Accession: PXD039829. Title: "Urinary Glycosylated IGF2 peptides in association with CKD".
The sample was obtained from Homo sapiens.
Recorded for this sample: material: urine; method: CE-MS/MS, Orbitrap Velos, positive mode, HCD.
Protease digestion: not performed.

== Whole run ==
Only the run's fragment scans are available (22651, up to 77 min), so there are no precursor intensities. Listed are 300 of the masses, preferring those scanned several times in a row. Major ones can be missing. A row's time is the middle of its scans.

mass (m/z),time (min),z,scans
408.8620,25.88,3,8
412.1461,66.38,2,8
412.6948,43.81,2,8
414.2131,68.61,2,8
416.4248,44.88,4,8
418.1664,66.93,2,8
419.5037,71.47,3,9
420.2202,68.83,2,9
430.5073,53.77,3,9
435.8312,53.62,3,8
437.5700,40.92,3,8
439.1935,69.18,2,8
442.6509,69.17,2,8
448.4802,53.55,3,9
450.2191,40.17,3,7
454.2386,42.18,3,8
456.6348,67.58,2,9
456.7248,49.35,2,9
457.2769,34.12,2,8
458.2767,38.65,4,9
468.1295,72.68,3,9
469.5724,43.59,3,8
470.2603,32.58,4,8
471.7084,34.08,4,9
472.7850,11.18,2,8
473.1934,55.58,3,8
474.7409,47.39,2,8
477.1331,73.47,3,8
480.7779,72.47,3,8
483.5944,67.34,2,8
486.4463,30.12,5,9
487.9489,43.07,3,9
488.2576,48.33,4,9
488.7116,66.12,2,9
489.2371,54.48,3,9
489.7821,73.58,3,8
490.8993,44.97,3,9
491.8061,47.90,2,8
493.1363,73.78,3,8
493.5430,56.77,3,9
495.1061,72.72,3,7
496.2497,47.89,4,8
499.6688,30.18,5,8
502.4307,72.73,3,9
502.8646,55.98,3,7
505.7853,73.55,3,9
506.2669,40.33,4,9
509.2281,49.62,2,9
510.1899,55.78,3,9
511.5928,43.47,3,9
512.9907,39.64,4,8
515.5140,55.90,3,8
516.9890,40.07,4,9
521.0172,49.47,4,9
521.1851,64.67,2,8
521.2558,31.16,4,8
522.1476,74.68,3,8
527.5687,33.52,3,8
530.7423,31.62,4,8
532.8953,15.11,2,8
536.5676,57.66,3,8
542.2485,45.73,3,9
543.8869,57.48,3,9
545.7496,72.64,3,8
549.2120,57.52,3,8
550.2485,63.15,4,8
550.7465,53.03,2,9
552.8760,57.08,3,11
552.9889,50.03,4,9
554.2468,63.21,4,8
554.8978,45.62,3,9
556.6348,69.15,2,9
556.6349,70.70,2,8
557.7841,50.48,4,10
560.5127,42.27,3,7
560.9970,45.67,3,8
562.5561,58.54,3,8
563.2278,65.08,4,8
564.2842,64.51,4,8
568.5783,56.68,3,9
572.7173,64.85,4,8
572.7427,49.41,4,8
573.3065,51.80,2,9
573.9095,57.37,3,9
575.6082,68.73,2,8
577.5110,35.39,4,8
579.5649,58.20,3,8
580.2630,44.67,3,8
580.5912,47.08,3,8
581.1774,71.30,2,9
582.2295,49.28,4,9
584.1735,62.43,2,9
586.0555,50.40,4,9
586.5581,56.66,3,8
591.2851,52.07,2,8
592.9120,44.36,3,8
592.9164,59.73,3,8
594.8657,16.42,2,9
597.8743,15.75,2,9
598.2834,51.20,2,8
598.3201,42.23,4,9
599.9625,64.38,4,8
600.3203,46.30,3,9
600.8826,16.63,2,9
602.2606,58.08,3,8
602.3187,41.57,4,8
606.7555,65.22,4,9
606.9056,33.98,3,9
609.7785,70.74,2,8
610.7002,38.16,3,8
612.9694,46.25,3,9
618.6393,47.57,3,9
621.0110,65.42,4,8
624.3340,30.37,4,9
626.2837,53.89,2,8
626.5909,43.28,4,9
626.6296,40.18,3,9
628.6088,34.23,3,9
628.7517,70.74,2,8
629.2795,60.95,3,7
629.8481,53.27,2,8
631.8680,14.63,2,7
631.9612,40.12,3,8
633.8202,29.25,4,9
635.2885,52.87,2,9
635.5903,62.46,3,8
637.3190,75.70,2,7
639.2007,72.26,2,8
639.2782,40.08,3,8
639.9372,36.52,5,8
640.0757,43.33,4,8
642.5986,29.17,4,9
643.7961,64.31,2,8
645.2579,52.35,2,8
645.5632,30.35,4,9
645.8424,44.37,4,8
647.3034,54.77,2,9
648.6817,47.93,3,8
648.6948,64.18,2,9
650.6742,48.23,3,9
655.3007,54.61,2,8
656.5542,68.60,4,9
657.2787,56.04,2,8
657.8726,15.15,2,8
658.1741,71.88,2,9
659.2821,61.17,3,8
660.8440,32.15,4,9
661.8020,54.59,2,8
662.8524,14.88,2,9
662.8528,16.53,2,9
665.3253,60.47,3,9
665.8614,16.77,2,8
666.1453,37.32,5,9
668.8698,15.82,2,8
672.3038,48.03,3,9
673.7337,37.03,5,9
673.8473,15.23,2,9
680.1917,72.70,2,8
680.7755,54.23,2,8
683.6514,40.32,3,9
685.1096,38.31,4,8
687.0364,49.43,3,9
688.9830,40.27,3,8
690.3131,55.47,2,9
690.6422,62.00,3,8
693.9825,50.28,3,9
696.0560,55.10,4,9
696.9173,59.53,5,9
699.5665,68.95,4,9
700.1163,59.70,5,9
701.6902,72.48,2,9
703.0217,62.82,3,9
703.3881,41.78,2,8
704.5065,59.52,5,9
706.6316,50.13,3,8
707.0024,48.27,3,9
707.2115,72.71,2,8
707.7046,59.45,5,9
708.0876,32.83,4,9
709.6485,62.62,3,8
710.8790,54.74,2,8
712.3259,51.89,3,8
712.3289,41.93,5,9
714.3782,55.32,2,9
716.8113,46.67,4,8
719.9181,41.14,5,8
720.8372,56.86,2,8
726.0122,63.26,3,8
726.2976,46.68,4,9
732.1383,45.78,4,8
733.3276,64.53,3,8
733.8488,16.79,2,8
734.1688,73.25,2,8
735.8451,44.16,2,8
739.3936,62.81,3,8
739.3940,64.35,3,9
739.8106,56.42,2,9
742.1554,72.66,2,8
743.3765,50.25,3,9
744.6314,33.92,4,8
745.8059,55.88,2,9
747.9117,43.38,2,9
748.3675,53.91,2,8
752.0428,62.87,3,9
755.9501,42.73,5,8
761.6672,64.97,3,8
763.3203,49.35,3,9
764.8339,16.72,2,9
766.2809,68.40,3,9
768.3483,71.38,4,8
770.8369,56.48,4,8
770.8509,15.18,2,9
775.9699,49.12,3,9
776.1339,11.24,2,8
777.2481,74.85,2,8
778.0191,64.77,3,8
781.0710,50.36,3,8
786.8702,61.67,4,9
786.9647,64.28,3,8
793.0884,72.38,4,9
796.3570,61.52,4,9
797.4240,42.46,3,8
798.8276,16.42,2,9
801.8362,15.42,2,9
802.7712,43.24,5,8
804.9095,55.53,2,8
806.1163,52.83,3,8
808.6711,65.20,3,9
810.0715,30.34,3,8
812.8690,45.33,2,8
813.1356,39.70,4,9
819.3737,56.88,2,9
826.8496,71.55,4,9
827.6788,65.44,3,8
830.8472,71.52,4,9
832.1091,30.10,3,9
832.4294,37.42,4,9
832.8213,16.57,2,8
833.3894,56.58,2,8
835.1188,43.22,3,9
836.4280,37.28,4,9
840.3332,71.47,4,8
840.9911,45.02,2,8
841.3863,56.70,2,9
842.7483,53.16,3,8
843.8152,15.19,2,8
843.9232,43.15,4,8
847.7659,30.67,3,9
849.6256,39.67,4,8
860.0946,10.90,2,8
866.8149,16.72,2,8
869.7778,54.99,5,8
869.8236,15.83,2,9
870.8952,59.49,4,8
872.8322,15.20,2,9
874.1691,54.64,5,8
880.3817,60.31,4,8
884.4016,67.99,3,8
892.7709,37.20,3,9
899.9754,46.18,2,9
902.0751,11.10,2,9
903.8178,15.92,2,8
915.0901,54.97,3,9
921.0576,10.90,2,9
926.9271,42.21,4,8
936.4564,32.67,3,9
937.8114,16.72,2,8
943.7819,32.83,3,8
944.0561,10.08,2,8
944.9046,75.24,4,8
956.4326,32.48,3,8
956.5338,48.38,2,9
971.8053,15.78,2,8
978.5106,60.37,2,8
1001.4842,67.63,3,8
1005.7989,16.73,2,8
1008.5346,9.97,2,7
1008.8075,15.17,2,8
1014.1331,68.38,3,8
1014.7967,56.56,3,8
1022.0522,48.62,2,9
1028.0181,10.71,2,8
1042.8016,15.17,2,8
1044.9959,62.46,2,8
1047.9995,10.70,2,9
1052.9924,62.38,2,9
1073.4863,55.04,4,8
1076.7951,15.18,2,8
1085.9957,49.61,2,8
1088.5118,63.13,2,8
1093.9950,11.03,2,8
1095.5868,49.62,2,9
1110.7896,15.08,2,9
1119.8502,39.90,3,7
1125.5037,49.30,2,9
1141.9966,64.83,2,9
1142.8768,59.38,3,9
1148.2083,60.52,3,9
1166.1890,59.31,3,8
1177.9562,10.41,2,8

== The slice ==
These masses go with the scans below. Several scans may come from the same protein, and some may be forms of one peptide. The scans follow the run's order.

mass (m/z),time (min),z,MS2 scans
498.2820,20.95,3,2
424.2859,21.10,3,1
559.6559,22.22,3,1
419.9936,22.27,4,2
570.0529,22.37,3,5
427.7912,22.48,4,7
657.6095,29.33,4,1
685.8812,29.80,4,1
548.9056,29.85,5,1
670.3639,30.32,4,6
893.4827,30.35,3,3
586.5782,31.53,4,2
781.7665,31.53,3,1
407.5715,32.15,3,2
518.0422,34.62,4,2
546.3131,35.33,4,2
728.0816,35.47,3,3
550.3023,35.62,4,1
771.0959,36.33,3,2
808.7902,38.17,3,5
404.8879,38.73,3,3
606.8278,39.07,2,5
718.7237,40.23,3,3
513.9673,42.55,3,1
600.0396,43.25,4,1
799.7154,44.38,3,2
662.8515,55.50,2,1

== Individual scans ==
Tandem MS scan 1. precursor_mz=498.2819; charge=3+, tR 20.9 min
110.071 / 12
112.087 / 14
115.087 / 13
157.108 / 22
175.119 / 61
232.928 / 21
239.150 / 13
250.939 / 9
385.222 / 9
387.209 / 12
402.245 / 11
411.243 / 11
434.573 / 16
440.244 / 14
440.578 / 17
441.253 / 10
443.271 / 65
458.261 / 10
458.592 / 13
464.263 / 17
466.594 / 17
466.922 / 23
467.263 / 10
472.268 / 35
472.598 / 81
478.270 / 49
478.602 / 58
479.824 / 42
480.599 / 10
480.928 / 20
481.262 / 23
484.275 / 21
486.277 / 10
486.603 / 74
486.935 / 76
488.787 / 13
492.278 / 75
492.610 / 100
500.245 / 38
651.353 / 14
First choice: VREDRGGRRVHR
Estimated probability: 0.90
Alternatives: n/a
Interpreted peaks:
110.071,H immonium
112.087,R-NH3 immonium
157.108,y1-H2O
175.119,y1
239.150,b2-NH3
385.222,b3
411.243,y3
488.787,y8-NH3 2+
492.278,p-H2O 3+
492.610,p-NH3 3+
500.245,b4
651.353,b11-NH3 2+

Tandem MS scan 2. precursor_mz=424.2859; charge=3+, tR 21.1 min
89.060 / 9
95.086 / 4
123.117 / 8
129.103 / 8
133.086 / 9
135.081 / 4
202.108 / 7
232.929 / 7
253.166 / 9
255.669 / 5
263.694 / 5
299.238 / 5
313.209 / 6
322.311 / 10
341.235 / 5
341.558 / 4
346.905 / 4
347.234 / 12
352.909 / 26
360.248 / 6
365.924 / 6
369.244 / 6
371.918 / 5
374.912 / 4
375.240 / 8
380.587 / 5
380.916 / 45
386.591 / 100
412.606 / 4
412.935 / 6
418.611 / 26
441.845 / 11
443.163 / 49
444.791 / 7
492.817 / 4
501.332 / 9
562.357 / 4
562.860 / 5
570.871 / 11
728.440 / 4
First choice: IRKKSLRRTL
Estimated probability: 0.60
Alternatives: n/a
Interpreted peaks:
253.166,b2-NH3
263.694,b4 2+
386.591,y9 3+
418.611,p-NH3 3+
492.817,y8-NH3 2+
501.332,y8 2+
570.871,y9-NH3 2+
728.440,y6-NH3

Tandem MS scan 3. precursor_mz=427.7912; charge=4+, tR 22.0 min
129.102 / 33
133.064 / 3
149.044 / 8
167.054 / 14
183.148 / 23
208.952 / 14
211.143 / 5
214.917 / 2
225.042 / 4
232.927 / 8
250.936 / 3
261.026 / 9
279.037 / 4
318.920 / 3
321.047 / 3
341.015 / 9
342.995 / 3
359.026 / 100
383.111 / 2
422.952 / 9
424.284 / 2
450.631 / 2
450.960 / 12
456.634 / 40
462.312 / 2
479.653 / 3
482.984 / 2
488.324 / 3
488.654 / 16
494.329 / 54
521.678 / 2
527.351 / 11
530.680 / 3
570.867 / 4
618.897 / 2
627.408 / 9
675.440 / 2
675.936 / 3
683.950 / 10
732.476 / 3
First choice: KVPLIRKKSLRRTL
Estimated probability: 0.60
Alternatives: n/a
Interpreted peaks:
211.143,b2-NH3
424.284,y10 3+
494.329,y12 3+
527.351,y13 3+
570.867,y9-NH3 2+
627.408,y10-NH3 2+
683.950,y11-NH3 2+
732.476,y12-NH3 2+

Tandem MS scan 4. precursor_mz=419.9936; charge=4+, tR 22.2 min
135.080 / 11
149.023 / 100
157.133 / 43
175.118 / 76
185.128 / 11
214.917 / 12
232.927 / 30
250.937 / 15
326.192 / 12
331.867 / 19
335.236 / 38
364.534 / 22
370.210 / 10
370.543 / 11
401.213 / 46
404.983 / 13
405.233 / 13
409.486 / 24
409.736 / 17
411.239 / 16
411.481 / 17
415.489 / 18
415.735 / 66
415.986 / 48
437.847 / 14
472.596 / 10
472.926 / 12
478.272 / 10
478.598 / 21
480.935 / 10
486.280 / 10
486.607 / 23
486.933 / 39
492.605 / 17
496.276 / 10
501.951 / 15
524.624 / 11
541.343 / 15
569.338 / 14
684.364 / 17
Relative to scan 1, the neutral mass is about 184.12 Da heavier. The peaks in common include scan 1's y1. Shifted by that mass: scan 1's b3 to 569.338 (b5 here), b4 to 684.364 (b6 here).
First choice: ALVREDRGGRRVHR
Estimated probability: 0.90
Alternatives: n/a
Interpreted peaks:
157.133,a2
175.118,y1
185.128,b2
331.867,y8 3+
370.210,y9 3+
370.543,y9 3+ M+1
415.489,p-H2O 4+
415.735,p-NH3 4+
415.986,p-NH3 4+ M+1
541.343,a5
569.338,b5
684.364,b6

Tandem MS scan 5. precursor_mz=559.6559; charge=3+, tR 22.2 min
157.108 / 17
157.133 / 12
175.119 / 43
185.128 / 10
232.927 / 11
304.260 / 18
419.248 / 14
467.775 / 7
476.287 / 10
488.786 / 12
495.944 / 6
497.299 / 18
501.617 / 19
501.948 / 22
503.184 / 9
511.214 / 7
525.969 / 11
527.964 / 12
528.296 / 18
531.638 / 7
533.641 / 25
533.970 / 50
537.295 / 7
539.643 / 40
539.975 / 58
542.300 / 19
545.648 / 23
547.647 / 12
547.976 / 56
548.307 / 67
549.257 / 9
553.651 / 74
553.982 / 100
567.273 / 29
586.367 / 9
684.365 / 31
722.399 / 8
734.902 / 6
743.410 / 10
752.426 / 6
The same neutral mass as scan 4, in a different charge state and at about the same time. Recurring here: that scan's b2, b6 and y1.
First choice: ALVREDRGGRRVHR
Estimated probability: 0.90
Alternatives: n/a
Interpreted peaks:
157.108,y1-H2O
157.133,a2
175.119,y1
185.128,b2
419.248,y7 2+
488.786,y8-NH3 2+
497.299,y8 2+
553.651,p-H2O 3+
553.982,p-NH3 3+
684.365,b6
743.410,b13-NH3 2+

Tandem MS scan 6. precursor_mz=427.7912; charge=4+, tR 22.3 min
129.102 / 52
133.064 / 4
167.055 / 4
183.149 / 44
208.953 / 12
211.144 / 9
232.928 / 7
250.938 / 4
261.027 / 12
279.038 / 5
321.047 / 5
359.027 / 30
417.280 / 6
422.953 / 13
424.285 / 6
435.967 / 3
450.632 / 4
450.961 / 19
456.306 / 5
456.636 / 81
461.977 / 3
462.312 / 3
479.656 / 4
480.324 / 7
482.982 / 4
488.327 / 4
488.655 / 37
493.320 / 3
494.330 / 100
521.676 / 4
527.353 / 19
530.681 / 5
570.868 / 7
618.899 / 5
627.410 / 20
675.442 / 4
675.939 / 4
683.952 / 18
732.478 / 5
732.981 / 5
First choice: KVPLIRKKSLRRTL
Estimated probability: 0.90
Alternatives: n/a
Interpreted peaks:
211.144,b2-NH3
424.285,y10 3+
461.977,y11 3+
462.312,y11 3+ M+1
494.330,y12 3+
527.353,y13 3+
570.868,y9-NH3 2+
627.410,y10-NH3 2+
683.952,y11-NH3 2+
732.478,y12-NH3 2+
732.981,y12-NH3 2+ M+1

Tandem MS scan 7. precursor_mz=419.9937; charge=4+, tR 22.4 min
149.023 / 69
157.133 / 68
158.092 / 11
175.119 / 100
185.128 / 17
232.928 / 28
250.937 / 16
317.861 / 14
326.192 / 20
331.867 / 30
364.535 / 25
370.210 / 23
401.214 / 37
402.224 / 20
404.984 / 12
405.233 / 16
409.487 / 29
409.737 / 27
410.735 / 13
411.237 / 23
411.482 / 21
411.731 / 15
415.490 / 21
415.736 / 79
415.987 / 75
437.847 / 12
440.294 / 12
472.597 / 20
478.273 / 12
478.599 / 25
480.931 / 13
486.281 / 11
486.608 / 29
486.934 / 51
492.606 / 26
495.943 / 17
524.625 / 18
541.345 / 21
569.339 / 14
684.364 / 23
The same neutral mass as scan 5, in a different charge state and at about the same time. Shared peaks include that scan's b2, b6 and y1.
First choice: ALVREDRGGRRVHR
Estimated probability: 0.90
Alternatives: n/a
Interpreted peaks:
157.133,a2
158.092,y1-NH3
175.119,y1
185.128,b2
331.867,y8 3+
370.210,y9 3+
410.735,y7-NH3 2+
411.731,b7-H2O 2+
415.490,p-H2O 4+
415.736,p-NH3 4+
415.987,p-NH3 4+ M+1
440.294,b4
541.345,a5
569.339,b5
684.364,b6

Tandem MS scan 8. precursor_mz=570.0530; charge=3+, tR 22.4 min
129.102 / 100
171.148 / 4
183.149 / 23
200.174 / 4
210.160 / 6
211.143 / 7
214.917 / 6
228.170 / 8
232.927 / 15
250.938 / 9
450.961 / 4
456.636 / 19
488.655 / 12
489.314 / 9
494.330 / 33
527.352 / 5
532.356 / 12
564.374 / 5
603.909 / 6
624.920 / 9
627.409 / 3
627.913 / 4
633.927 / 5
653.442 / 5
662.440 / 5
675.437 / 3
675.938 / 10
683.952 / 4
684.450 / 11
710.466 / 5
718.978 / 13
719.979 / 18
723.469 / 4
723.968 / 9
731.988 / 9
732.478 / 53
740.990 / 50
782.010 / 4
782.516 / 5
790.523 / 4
First choice: KVPLIRKKSLRRTL
Estimated probability: 0.60
Alternatives: n/a
Interpreted peaks:
200.174,a2
210.160,b2-H2O
211.143,b2-NH3
228.170,b2
494.330,y12 3+
527.352,y13 3+
564.374,p-NH3 3+
627.409,y10-NH3 2+
627.913,y10-NH3 2+ M+1
683.952,y11-NH3 2+
731.988,y12-H2O 2+
732.478,y12-NH3 2+
740.990,y12 2+
782.010,y13-NH3 2+
782.516,y13-NH3 2+ M+1
790.523,y13 2+

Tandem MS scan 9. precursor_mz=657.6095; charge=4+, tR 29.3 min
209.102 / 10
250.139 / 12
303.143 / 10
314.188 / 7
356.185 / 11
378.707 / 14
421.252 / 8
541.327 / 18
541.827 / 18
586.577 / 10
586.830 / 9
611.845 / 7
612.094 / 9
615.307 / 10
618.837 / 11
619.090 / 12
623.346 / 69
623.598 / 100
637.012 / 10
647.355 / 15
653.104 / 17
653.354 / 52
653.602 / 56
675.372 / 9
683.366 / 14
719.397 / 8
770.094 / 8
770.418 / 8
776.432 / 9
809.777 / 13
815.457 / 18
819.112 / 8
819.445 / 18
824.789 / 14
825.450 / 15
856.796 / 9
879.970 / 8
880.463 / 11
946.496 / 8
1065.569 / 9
First choice: RRGEKELLVPRSSTSPDRIFFH
Estimated probability: 0.90
Alternatives: n/a
Interpreted peaks:
250.139,b4 2+
303.143,y2
314.188,b5 2+
378.707,b6 2+
541.327,b9 2+
541.827,b9 2+ M+1
637.012,b17 3+
653.104,p-H2O 4+
653.354,p-NH3 4+
653.602,p-NH3 4+ M+1
719.397,y5
824.789,b21 3+
879.970,y15 2+
946.496,b17-NH3 2+

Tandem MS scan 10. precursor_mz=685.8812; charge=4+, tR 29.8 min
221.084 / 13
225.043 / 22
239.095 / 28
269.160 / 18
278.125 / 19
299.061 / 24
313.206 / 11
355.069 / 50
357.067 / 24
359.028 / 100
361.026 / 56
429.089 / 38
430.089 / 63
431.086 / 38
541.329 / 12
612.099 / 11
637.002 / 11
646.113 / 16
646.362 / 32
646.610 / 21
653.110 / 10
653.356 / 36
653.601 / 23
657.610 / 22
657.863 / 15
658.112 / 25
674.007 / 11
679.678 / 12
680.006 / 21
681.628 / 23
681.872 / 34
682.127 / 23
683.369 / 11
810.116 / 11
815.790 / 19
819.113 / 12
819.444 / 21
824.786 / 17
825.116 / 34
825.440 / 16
Against scan 9, the neutral mass is about 113.09 Da heavier. Recurring here: that scan's b9 2+, b17 3+ and b21 3+.
First choice: RRGEKELLVPRSSTSPDRIFFHL
Estimated probability: 0.60
Alternatives: n/a
Interpreted peaks:
269.160,y2
313.206,b2
541.329,b9 2+
637.002,b17 3+
681.628,p-NH3 4+
810.116,y21 3+
824.786,b21 3+
825.116,b21 3+ M+1

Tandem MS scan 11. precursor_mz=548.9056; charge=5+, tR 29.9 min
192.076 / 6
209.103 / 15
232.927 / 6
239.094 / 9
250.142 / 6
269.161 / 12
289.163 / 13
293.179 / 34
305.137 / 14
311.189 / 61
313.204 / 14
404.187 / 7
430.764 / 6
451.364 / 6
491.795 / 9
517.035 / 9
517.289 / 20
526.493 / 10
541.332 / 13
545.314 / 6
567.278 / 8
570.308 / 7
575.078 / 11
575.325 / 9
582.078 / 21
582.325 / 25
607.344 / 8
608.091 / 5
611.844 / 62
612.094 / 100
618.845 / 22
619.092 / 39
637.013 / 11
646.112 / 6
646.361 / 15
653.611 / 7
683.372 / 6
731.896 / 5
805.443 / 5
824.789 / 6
Compared with scan 9, the neutral mass is about 113.08 Da heavier. The peaks in common include scan 9's b4 2+, b9 2+, b17 3+ and b21 3+.
First choice: RRGEKELLVPRSSTSPDRIFFHL
Estimated probability: 0.90
Alternatives: n/a
Interpreted peaks:
250.142,b4 2+
269.161,y2
491.795,b8 2+
541.332,b9 2+
545.314,p-H2O 5+
637.013,b17 3+
824.789,b21 3+

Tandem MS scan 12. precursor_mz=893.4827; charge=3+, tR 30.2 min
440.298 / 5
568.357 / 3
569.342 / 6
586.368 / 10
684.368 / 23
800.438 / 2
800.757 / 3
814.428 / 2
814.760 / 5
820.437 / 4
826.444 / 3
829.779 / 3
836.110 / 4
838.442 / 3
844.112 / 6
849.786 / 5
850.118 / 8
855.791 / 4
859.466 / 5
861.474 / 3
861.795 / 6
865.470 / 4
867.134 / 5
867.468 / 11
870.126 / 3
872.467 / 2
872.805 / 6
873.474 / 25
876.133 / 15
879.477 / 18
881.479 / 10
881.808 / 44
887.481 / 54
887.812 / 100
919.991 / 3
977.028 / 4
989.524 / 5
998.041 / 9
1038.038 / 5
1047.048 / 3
Compared with scan 5, the neutral mass is about 1001.48 Da heavier. Shared peaks include that scan's b6. Moved by the same mass, divided by the ion's charge: that scan's y7 2+ to 919.991 (y17 2+ here), y8 2+ to 998.041 (y18 2+ here).
First choice: ALVREDRGGRRVHRFQSPAGTEAL
Estimated probability: 0.60
Alternatives: n/a
Interpreted peaks:
440.298,b4
569.342,b5
684.368,b6
879.477,b8-H2O
887.481,p-H2O 3+
887.812,p-NH3 3+
919.991,y17 2+
989.524,y18-NH3 2+
998.041,y18 2+
1047.048,y19-NH3 2+

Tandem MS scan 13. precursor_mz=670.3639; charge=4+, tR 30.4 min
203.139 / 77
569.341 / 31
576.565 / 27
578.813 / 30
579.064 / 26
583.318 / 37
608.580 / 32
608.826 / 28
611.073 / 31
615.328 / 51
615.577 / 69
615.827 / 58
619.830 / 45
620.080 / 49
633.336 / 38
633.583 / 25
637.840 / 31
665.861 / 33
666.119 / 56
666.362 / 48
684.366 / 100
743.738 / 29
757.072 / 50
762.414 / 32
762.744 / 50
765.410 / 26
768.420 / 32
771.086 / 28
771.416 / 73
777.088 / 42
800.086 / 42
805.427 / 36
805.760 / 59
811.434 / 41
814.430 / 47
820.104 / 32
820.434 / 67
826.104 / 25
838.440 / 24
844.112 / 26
First choice: ALVREDRGGRRVHRFQSPAGTEAL
Estimated probability: 0.60
Alternatives: n/a
Interpreted peaks:
203.139,y2
569.341,b5
665.861,p-H2O 4+
666.119,p-NH3 4+
666.362,b6-H2O
684.366,b6
826.104,b22 3+

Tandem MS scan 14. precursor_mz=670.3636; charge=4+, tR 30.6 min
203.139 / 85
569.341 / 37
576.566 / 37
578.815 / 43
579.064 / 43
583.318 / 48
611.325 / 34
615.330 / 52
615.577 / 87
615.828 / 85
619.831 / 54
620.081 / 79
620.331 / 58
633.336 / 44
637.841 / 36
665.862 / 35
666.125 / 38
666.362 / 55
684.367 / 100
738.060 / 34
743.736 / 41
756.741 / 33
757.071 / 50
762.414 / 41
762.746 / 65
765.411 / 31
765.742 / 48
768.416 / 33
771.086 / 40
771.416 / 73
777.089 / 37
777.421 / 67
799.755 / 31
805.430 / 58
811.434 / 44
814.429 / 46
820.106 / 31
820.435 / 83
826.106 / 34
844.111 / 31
First choice: ALVREDRGGRRVHRFQSPAGTEAL
Estimated probability: 0.60
Alternatives: n/a
Interpreted peaks:
203.139,y2
569.341,b5
665.862,p-H2O 4+
666.362,b6-H2O
684.367,b6
826.106,b22 3+

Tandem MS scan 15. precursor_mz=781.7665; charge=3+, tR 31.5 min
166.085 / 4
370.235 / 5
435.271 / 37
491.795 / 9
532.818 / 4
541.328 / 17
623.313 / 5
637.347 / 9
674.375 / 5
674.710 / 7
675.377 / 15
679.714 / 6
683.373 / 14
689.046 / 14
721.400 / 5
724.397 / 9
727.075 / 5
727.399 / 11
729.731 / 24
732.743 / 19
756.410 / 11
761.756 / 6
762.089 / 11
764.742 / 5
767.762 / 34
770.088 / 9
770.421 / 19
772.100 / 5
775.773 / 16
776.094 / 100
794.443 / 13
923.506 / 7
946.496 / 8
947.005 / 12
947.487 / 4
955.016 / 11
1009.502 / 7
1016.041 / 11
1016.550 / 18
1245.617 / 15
First choice: RRGEKELLVPRSSTSPDRIF
Estimated probability: 0.90
Alternatives: n/a
Interpreted peaks:
166.085,y1
370.235,b3
435.271,y3
491.795,b8 2+
532.818,b9-NH3 2+
541.328,b9 2+
623.313,y11-NH3 2+
729.731,y19 3+
756.410,b6
775.773,p-H2O 3+
776.094,p-NH3 3+
794.443,y14 2+
946.496,b17-NH3 2+
947.005,b17-NH3 2+ M+1
955.016,b17 2+
1009.502,y9
1016.041,y18 2+
1016.550,y18 2+ M+1
1245.617,y11-NH3

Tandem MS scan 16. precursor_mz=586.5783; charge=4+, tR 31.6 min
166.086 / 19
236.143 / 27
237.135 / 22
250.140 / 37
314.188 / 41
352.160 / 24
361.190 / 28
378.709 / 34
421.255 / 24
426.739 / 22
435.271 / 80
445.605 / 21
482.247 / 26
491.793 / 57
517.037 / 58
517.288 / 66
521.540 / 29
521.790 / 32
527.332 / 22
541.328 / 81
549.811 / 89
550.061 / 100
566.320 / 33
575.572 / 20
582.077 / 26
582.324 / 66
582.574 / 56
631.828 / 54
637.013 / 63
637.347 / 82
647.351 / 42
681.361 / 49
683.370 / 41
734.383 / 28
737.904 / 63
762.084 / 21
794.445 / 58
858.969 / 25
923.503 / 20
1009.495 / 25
The same neutral mass as scan 15, at another charge and at about the same time. Recurring here: scan 15's b8 2+, b9 2+, y1, y3, y9 and y14 2+.
First choice: RRGEKELLVPRSSTSPDRIF
Estimated probability: 0.99
Alternatives: n/a
Interpreted peaks:
166.086,y1
250.140,b4 2+
314.188,b5 2+
378.709,b6 2+
426.739,b7-NH3 2+
435.271,y3
445.605,b11 3+
482.247,b4-NH3
491.793,b8 2+
541.328,b9 2+
566.320,b15 3+
582.077,p-H2O 4+
582.324,p-NH3 4+
582.574,p-NH3 4+ M+1
631.828,y11 2+
637.013,b17 3+
637.347,b17 3+ M+1
647.351,y5
681.361,y12 2+
734.383,y6
737.904,y13 2+
794.445,y14 2+
858.969,y15 2+
1009.495,y9

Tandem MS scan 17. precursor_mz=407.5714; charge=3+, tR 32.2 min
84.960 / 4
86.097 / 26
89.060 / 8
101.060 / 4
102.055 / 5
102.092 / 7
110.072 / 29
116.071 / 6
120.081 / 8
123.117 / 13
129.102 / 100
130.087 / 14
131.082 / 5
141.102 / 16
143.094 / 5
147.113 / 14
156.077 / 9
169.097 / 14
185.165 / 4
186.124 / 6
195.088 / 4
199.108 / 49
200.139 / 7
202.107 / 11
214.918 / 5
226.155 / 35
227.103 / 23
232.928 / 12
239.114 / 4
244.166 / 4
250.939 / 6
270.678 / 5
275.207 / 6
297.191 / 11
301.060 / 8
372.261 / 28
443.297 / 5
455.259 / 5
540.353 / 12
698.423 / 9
First choice: PEPAKSAPAPKK
Estimated probability: 0.99
Alternatives: n/a
Interpreted peaks:
102.055,E immonium
129.102,y1-H2O
130.087,y1-NH3
147.113,y1
199.108,a2
227.103,b2
270.678,y5 2+
275.207,y2
297.191,int(PAK)
372.261,y3
443.297,y4
455.259,int(PAKSA)
540.353,y5
698.423,y7

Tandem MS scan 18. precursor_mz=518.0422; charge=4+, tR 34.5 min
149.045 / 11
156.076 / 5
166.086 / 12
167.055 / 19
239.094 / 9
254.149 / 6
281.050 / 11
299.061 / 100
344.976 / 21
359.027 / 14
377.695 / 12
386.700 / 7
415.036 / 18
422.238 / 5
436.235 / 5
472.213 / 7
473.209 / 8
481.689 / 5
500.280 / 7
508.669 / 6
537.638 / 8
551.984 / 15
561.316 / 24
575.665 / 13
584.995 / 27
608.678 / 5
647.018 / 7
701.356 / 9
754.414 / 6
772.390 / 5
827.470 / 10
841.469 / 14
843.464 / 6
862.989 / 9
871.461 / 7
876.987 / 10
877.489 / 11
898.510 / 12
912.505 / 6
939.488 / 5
First choice: REGETKAVKTVRTPGAAANL
Estimated probability: 0.90
Alternatives: n/a
Interpreted peaks:
377.695,b7-H2O 2+
386.700,b7 2+
436.235,b8 2+
472.213,b4
500.280,b9 2+
537.638,b15 3+
561.316,b16 3+
584.995,b17 3+
608.678,b18 3+
701.356,b6
772.390,b7
841.469,b16 2+
843.464,a8
871.461,b8
876.987,b17 2+
877.489,b17 2+ M+1
912.505,b18 2+

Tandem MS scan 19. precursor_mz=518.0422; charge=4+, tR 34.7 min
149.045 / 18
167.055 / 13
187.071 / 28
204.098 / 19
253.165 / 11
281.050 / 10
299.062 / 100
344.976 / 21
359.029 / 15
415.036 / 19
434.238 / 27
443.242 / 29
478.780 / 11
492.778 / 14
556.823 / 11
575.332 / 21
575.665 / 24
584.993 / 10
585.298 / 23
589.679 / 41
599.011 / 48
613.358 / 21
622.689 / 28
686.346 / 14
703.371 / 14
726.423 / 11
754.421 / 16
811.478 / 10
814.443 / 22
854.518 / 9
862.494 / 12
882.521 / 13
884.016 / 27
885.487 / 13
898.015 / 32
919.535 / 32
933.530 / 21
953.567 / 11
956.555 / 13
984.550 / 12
First choice: LREGETKAVKTVRTPGAAAN
Estimated probability: 0.90
Alternatives: n/a
Interpreted peaks:
187.071,y2-NH3
204.098,y2
253.165,b2-NH3
434.238,b8-H2O 2+
443.242,b8 2+
492.778,b9 2+
556.823,b10 2+
575.332,b16 3+
575.665,b16 3+ M+1
585.298,b5
599.011,b17 3+
622.689,b18 3+
686.346,b6
726.423,b13-NH3 2+
814.443,b7
862.494,b16 2+
885.487,b8
898.015,b17 2+
933.530,b18 2+
956.555,a9
984.550,b9

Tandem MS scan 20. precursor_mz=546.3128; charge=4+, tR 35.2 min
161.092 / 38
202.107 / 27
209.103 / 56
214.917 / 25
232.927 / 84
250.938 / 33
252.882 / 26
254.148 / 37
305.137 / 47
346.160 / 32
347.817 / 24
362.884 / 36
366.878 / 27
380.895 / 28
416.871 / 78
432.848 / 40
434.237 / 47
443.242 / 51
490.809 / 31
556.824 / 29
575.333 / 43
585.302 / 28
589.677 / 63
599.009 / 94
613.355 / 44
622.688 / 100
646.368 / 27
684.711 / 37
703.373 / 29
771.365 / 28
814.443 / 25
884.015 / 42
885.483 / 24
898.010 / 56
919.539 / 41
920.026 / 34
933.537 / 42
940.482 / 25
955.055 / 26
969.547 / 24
Against scan 18, this peptide measures about 113.08 Da heavier. Shifted by that mass, divided by the ion's charge: that scan's b4 to 585.302 (b5 here), b6 to 814.443 (b7 here), b7 to 885.483 (b8 here), b7 2+ to 443.242 (b8 2+ here), b9 2+ to 556.824 (b10 2+ here).
First choice: LREGETKAVKTVRTPGAAANL
Estimated probability: 0.90
Alternatives: n/a
Interpreted peaks:
434.237,b8-H2O 2+
443.242,b8 2+
556.824,b10 2+
575.333,b16 3+
585.302,b5
599.009,b17 3+
622.688,b18 3+
646.368,b19 3+
814.443,b7
885.483,b8
898.010,b17 2+
933.537,b18 2+
969.547,y10

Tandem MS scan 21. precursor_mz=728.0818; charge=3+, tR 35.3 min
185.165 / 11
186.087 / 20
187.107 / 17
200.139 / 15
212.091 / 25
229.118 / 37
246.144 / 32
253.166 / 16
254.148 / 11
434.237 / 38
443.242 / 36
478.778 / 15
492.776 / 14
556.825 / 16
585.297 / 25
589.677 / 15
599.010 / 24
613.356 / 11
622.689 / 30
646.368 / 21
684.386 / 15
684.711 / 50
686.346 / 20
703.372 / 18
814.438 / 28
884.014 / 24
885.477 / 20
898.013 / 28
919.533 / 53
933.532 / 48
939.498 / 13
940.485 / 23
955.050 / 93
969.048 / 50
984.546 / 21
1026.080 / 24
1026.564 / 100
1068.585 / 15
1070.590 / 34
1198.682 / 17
Same neutral mass as scan 20, in a different charge state and at about the same time. Recurring here: scan 20's b5, b7, b8, b8 2+, b10 2+, b17 2+ and b18 2+.
First choice: LREGETKAVKTVRTPGAAANL
Estimated probability: 0.99
Alternatives: n/a
Interpreted peaks:
186.087,int(AN)
200.139,int(KA)
229.118,y2-NH3
246.144,y2
253.166,b2-NH3
434.237,b8-H2O 2+
443.242,b8 2+
492.776,b9 2+
556.825,b10 2+
585.297,b5
686.346,b6
814.438,b7
885.477,b8
898.013,b17 2+
933.532,b18 2+
969.048,b19 2+
984.546,b9
1026.080,b20 2+
1026.564,y20-NH3 2+
1070.590,y11
1198.682,y12

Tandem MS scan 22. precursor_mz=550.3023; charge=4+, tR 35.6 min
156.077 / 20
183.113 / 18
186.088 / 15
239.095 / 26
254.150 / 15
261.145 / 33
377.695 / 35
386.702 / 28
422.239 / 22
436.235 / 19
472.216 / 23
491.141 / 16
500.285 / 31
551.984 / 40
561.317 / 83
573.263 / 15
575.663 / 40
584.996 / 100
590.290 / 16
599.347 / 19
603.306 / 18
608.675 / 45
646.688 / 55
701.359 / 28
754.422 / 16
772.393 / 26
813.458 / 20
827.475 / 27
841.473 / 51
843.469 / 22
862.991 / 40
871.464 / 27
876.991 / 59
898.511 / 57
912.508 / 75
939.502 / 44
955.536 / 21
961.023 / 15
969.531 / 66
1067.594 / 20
Compared with scan 18, the neutral mass is about 129.04 Da heavier. Recurring here: that scan's b8 2+, b9 2+, b16 2+, b16 3+, b17 2+, b17 3+, b18 2+ and b18 3+.
First choice: REGETKAVKTVRTPGAAANLE
Estimated probability: 0.99
Alternatives: n/a
Interpreted peaks:
186.088,int(AN)
261.145,y2
377.695,b7-H2O 2+
386.702,b7 2+
436.235,b8 2+
472.216,b4
500.285,b9 2+
561.317,b16 3+
573.263,b5
584.996,b17 3+
608.675,b18 3+
646.688,b19 3+
701.359,b6
772.393,b7
841.473,b16 2+
843.469,a8
871.464,b8
876.991,b17 2+
912.508,b18 2+
961.023,b19-NH3 2+
969.531,b19 2+

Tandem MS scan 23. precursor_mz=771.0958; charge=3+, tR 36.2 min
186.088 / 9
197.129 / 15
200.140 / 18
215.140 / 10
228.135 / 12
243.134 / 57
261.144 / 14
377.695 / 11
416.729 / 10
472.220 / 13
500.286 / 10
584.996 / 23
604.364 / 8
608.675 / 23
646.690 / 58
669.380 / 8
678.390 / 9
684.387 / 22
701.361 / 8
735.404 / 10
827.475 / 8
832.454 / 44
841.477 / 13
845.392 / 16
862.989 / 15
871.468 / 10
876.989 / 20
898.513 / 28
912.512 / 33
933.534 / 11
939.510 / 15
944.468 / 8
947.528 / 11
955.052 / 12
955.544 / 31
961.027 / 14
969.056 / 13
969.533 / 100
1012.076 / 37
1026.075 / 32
Relative to scan 22, this peptide measures about 113.09 Da heavier. Shared peaks include scan 22's b4, b6, b8, b9 2+, b16 2+, b17 2+, b18 2+ and b19 2+.
First choice: REGETKAVKTVRTPGAAANLEL
Estimated probability: 0.90
Alternatives: n/a
Interpreted peaks:
186.088,int(AN)
200.140,int(KA)
228.135,int(NL)
243.134,y2-H2O
261.144,y2
377.695,b7-H2O 2+
472.220,b4
500.286,b9 2+
669.380,b12-H2O 2+
678.390,b12 2+
701.361,b6
841.477,b16 2+
871.468,b8
876.989,b17 2+
912.512,b18 2+
961.027,b19-NH3 2+
969.533,b19 2+
1026.075,b20 2+

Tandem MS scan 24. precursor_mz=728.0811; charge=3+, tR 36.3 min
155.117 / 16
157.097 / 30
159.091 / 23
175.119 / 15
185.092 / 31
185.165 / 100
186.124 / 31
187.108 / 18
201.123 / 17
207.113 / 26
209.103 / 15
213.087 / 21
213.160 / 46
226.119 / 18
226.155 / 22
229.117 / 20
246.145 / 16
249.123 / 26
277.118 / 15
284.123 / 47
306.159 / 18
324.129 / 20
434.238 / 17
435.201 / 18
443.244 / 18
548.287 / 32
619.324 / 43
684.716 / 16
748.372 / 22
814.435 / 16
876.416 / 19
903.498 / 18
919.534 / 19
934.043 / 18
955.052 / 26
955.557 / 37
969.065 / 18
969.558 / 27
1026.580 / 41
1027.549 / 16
Same neutral mass as scan 20, at another charge. The peaks in common include scan 20's b7, b8 2+ and y10.
First choice: LREGETKAVKTVRTPGAAANL
Estimated probability: 0.60
Alternatives: n/a
Interpreted peaks:
229.117,y2-NH3
246.145,y2
434.238,b8-H2O 2+
443.244,b8 2+
814.435,b7
969.065,b19 2+
969.558,y10
1026.580,y20-NH3 2+

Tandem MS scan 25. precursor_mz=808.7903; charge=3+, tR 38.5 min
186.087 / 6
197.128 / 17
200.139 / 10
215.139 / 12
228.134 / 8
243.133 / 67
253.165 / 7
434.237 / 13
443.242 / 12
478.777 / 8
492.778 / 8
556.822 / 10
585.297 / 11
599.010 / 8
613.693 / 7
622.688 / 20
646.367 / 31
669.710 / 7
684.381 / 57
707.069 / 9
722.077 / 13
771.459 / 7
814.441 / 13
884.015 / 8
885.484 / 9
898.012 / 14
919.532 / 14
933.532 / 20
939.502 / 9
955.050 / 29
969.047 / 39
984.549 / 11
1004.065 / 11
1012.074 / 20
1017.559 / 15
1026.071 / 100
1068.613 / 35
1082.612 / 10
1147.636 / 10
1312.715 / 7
Relative to scan 23, the neutral mass is about 113.08 Da heavier. Shifted by that mass, divided by the ion's charge: that scan's b4 to 585.297 (b5 here), b6 to 814.441 (b7 here), b8 to 984.549 (b9 here), b9 2+ to 556.822 (b10 2+ here), b16 2+ to 898.012 (b17 2+ here).
First choice: LREGETKAVKTVRTPGAAANLEL
Estimated probability: 0.90
Alternatives: n/a
Interpreted peaks:
186.087,int(AN)
200.139,int(KA)
228.134,int(NL)
243.133,y2-H2O
253.165,b2-NH3
434.237,b8-H2O 2+
443.242,b8 2+
492.778,b9 2+
556.822,b10 2+
585.297,b5
814.441,b7
885.484,b8
898.012,b17 2+
933.532,b18 2+
969.047,b19 2+
984.549,b9
1017.559,b20-NH3 2+
1026.071,b20 2+
1082.612,b21 2+
1147.636,y22-NH3 2+
1312.715,y13

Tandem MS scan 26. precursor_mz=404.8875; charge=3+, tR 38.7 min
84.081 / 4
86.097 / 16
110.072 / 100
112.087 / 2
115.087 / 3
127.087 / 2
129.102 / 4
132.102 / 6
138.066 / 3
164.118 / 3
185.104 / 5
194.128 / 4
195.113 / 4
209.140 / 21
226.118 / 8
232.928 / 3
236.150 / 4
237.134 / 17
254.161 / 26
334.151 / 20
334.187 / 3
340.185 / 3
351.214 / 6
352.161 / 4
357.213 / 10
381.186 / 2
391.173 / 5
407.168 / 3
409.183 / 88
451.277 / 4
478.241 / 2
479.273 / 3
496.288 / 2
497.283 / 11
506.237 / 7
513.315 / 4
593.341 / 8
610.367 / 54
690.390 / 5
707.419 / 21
First choice: HVDGPPPRPQL
Estimated probability: 0.99
Alternatives: n/a
Interpreted peaks:
86.097,L/I immonium
110.072,H immonium
112.087,R-NH3 immonium
132.102,y1
195.113,int(PP)
209.140,a2
226.118,int(PQ)
237.134,b2
254.161,int(PR)
334.151,b3-H2O
340.185,y3-NH3
351.214,int(PPR)
352.161,b3
357.213,y3
381.186,a4
391.173,b4-H2O
409.183,b4
478.241,a5
479.273,int(PRPQ)
496.288,y4-NH3
506.237,b5
513.315,y4
593.341,y5-NH3
610.367,y5
690.390,y6-NH3
707.419,y6

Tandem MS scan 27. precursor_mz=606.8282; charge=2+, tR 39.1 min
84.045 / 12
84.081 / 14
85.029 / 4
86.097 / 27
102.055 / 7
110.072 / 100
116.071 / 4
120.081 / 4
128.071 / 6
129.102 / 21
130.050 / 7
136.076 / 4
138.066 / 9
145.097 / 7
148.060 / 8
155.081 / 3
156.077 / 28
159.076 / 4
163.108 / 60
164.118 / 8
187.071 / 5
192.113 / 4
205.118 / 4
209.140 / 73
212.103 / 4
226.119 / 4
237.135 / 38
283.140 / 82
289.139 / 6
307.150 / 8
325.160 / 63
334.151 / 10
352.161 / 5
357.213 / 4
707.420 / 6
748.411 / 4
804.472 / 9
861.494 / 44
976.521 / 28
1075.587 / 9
The same neutral mass as scan 26, at another charge and at about the same time. Shared peaks include that scan's b2, b3, y3 and y6.
First choice: HVDGPPPRPQL
Estimated probability: 0.99
Alternatives: n/a
Interpreted peaks:
84.045,Q-NH3 immonium
86.097,L/I immonium
110.072,H immonium
155.081,int(GP)
209.140,a2
226.119,int(PQ)
237.135,b2
334.151,b3-H2O
352.161,b3
357.213,y3
707.420,y6
804.472,y7
861.494,y8
976.521,y9
1075.587,y10

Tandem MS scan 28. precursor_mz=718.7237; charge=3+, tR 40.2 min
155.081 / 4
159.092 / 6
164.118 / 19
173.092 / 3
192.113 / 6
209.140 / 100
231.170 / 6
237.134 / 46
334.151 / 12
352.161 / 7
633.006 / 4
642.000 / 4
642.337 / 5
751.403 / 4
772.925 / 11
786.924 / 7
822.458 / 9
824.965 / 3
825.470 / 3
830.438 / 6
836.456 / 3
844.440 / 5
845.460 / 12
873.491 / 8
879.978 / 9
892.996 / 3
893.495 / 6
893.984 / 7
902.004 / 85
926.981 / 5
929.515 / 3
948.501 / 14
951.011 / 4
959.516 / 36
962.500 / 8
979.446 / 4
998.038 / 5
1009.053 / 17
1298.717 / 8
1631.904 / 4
Against scan 27, the neutral mass is about 941.51 Da heavier. The peaks in common include scan 27's b2 and b3. Moved by the same mass: scan 27's y3 to 1298.717 (y12 here).
First choice: HVDGPPPRPQLRATWSGAVL
Estimated probability: 0.90
Alternatives: n/a
Interpreted peaks:
155.081,int(GP)
159.092,W immonium
173.092,int(AT)
209.140,a2
231.170,y2
237.134,b2
334.151,b3-H2O
352.161,b3
824.965,y15 2+
825.470,y15 2+ M+1
873.491,y16 2+
892.996,y17-H2O 2+
893.495,y17-NH3 2+
902.004,y17 2+
926.981,b17 2+
951.011,y18-NH3 2+
959.516,y18 2+
962.500,b18 2+
1009.053,y19 2+
1298.717,y12
1631.904,y15-NH3

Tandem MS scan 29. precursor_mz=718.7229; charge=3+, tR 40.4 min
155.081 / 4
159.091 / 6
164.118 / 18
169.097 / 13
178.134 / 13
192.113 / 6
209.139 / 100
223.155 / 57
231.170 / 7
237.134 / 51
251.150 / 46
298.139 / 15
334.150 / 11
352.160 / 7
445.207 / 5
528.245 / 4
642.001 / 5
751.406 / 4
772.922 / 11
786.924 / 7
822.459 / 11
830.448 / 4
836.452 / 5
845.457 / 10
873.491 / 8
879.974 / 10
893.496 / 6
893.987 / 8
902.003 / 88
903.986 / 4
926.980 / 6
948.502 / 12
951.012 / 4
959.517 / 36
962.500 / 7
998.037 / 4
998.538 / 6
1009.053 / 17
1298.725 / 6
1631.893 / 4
The same precursor as scan 28 and at about the same time. The peaks in common include scan 28's b17 2+, b18 2+, y2, y12, y16 2+, y17 2+, y18 2+ and y19 2+.
First choice: HVDGPPPRPQLRATWSGAVL
Estimated probability: 0.90
Alternatives: n/a
Interpreted peaks:
155.081,int(GP)
159.091,W immonium
209.139,a2
231.170,y2
237.134,b2
334.150,b3-H2O
352.160,b3
873.491,y16 2+
893.496,y17-NH3 2+
902.003,y17 2+
926.980,b17 2+
951.012,y18-NH3 2+
959.517,y18 2+
962.500,b18 2+
1009.053,y19 2+
1298.725,y12
1631.893,y15-NH3

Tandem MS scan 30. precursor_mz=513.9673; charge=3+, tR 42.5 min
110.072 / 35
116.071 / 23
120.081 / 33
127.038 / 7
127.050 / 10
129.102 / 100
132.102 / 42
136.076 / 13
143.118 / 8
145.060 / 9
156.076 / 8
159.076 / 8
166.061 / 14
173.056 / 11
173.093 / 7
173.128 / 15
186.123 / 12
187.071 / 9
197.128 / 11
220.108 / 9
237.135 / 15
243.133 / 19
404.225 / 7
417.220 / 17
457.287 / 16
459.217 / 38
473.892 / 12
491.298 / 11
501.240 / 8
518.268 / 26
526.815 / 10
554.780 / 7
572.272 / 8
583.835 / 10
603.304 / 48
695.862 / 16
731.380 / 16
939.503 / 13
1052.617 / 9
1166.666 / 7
Compared with scan 23, the neutral mass is about 771.39 Da lighter. Moved by the same mass, divided by the ion's charge: that scan's b17 2+ to 491.298 (b10 2+ here), b18 2+ to 526.815 (b11 2+ here), b19 2+ to 583.835 (b12 2+ here).
First choice: VKTVRTPGAAANLEL
Estimated probability: 0.90
Alternatives: n/a
Interpreted peaks:
132.102,y1
243.133,y2-H2O
491.298,b10 2+
526.815,b11 2+
583.835,b12 2+
1052.617,b11
1166.666,b12

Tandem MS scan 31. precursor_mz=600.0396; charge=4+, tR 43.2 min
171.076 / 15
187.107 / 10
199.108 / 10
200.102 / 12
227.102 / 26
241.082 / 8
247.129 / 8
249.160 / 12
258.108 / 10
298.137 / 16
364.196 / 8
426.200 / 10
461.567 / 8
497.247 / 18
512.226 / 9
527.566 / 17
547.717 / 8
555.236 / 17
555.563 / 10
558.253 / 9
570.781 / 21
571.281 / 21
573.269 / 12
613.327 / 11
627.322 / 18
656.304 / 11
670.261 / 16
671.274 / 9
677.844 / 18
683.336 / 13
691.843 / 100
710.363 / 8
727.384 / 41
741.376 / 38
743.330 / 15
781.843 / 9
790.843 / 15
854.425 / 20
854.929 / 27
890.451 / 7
First choice: LRREGDHEFLEVPEAQEDVE
Estimated probability: 0.90
Alternatives: n/a
Interpreted peaks:
199.108,int(PE-CO)
200.102,int(AQ)
227.102,int(PE)
247.129,y2
258.108,int(QE)
298.137,int(PEA)
364.196,b6 2+
426.200,int(PEAQ)
461.567,b11 3+
497.247,b8 2+
570.781,b9 2+
571.281,b9 2+ M+1
627.322,b10 2+
683.336,b11-NH3 2+
691.843,b11 2+
710.363,b6-NH3
727.384,b6
741.376,b12 2+
854.425,b14 2+
854.929,b14 2+ M+1

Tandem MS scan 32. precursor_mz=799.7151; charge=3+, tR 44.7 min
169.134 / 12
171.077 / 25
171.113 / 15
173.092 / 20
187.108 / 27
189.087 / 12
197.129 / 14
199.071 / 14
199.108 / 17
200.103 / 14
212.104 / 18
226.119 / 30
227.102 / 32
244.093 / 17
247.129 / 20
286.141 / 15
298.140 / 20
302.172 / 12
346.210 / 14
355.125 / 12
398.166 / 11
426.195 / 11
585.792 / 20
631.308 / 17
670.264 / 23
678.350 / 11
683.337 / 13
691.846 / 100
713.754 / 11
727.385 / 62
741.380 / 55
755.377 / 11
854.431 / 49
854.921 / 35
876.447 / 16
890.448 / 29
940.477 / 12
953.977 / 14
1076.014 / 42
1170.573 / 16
The same neutral mass as scan 31, at another charge. Shared peaks include that scan's b6, b11 2+, b12 2+, b14 2+ and y2.
First choice: LRREGDHEFLEVPEAQEDVE
Estimated probability: 0.90
Alternatives: n/a
Interpreted peaks:
247.129,y2
298.140,int(PEA)
683.337,b11-NH3 2+
691.846,b11 2+
727.385,b6
741.380,b12 2+
854.431,b14 2+
953.977,b16 2+
1076.014,b18 2+

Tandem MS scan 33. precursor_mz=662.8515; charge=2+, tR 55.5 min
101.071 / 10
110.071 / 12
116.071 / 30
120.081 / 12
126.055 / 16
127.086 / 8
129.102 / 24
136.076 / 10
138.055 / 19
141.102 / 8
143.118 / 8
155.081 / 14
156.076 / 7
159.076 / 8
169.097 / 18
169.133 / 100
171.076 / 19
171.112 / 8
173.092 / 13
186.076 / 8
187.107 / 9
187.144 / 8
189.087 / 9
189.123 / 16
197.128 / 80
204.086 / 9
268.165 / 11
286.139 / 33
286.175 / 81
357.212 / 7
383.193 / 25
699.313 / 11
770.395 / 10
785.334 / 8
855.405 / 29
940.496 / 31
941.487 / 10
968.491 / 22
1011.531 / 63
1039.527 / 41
First choice: DRANNQVGLAPVA
Estimated probability: 0.90
Alternatives: n/a
Interpreted peaks:
101.071,Q immonium
171.112,y2-H2O
189.123,y2
268.165,y3-H2O
286.175,y3
357.212,y4
699.313,b6
855.405,b8
940.496,a9
968.491,b9
1011.531,a10
1039.527,b10

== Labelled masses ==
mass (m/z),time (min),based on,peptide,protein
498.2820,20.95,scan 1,VREDRGGRRVHR,A1BG
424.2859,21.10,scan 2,IRKKSLRRTL (uncertain),"PGA4 (or a close relative), if the peptide is right"
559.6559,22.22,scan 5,ALVREDRGGRRVHR,A1BG
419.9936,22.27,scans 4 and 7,ALVREDRGGRRVHR,A1BG
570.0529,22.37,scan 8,KVPLIRKKSLRRTL (uncertain),"PGA4 (or a close relative), if the peptide is right"
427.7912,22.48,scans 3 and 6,KVPLIRKKSLRRTL,PGA4 (or a close relative)
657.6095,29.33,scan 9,RRGEKELLVPRSSTSPDRIFFH,A1BG
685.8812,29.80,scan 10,RRGEKELLVPRSSTSPDRIFFHL (uncertain),"A1BG, if the peptide is right"
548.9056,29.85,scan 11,RRGEKELLVPRSSTSPDRIFFHL,A1BG
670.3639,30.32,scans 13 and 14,ALVREDRGGRRVHRFQSPAGTEAL (uncertain),"A1BG, if the peptide is right"
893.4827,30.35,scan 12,ALVREDRGGRRVHRFQSPAGTEAL (uncertain),"A1BG, if the peptide is right"
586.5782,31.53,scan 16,RRGEKELLVPRSSTSPDRIF,A1BG
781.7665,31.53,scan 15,RRGEKELLVPRSSTSPDRIF,A1BG
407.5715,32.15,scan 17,PEPAKSAPAPKK,H2BC11 (or a close relative)
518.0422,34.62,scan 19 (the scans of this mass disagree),LREGETKAVKTVRTPGAAAN,A1BG
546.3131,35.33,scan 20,LREGETKAVKTVRTPGAAANL,A1BG
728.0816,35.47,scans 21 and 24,LREGETKAVKTVRTPGAAANL,A1BG
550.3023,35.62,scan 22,REGETKAVKTVRTPGAAANLE,A1BG
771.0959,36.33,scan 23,REGETKAVKTVRTPGAAANLEL,A1BG
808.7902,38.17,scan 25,LREGETKAVKTVRTPGAAANLEL,A1BG
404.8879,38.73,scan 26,HVDGPPPRPQL,A1BG
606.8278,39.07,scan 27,HVDGPPPRPQL,A1BG
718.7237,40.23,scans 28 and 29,HVDGPPPRPQLRATWSGAVL,A1BG
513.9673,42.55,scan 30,VKTVRTPGAAANLEL,A1BG
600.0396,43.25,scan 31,LRREGDHEFLEVPEAQEDVE,A1BG
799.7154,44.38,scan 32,LRREGDHEFLEVPEAQEDVE,A1BG
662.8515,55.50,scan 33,DRANNQVGLAPVA,PGA4 (or a close relative)

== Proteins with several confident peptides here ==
- Scans 1, 4, 5, 7, 9, 11, 15, 16, 18, 19, 20, 21, 22, 23, 25, 26, 27, 28, 29, 30, 31 and 32: 15 peptides of Alpha-1B-glycoprotein (A1BG, P04217). These scans cover residues 150-169, 244-266, 335-348, 395-414 and 435-457 of its 495 residues. Scans 10, 12, 13, 14 and 24 may belong here too.
- Scans 6 and 33: 2 peptides of Pepsin A-4 (PGA4, P0DJD7). These scans cover residues 19-32 and 376-388 of its 388 residues. Each could also come from a close relative. Scans 2, 3 and 8 may belong here too.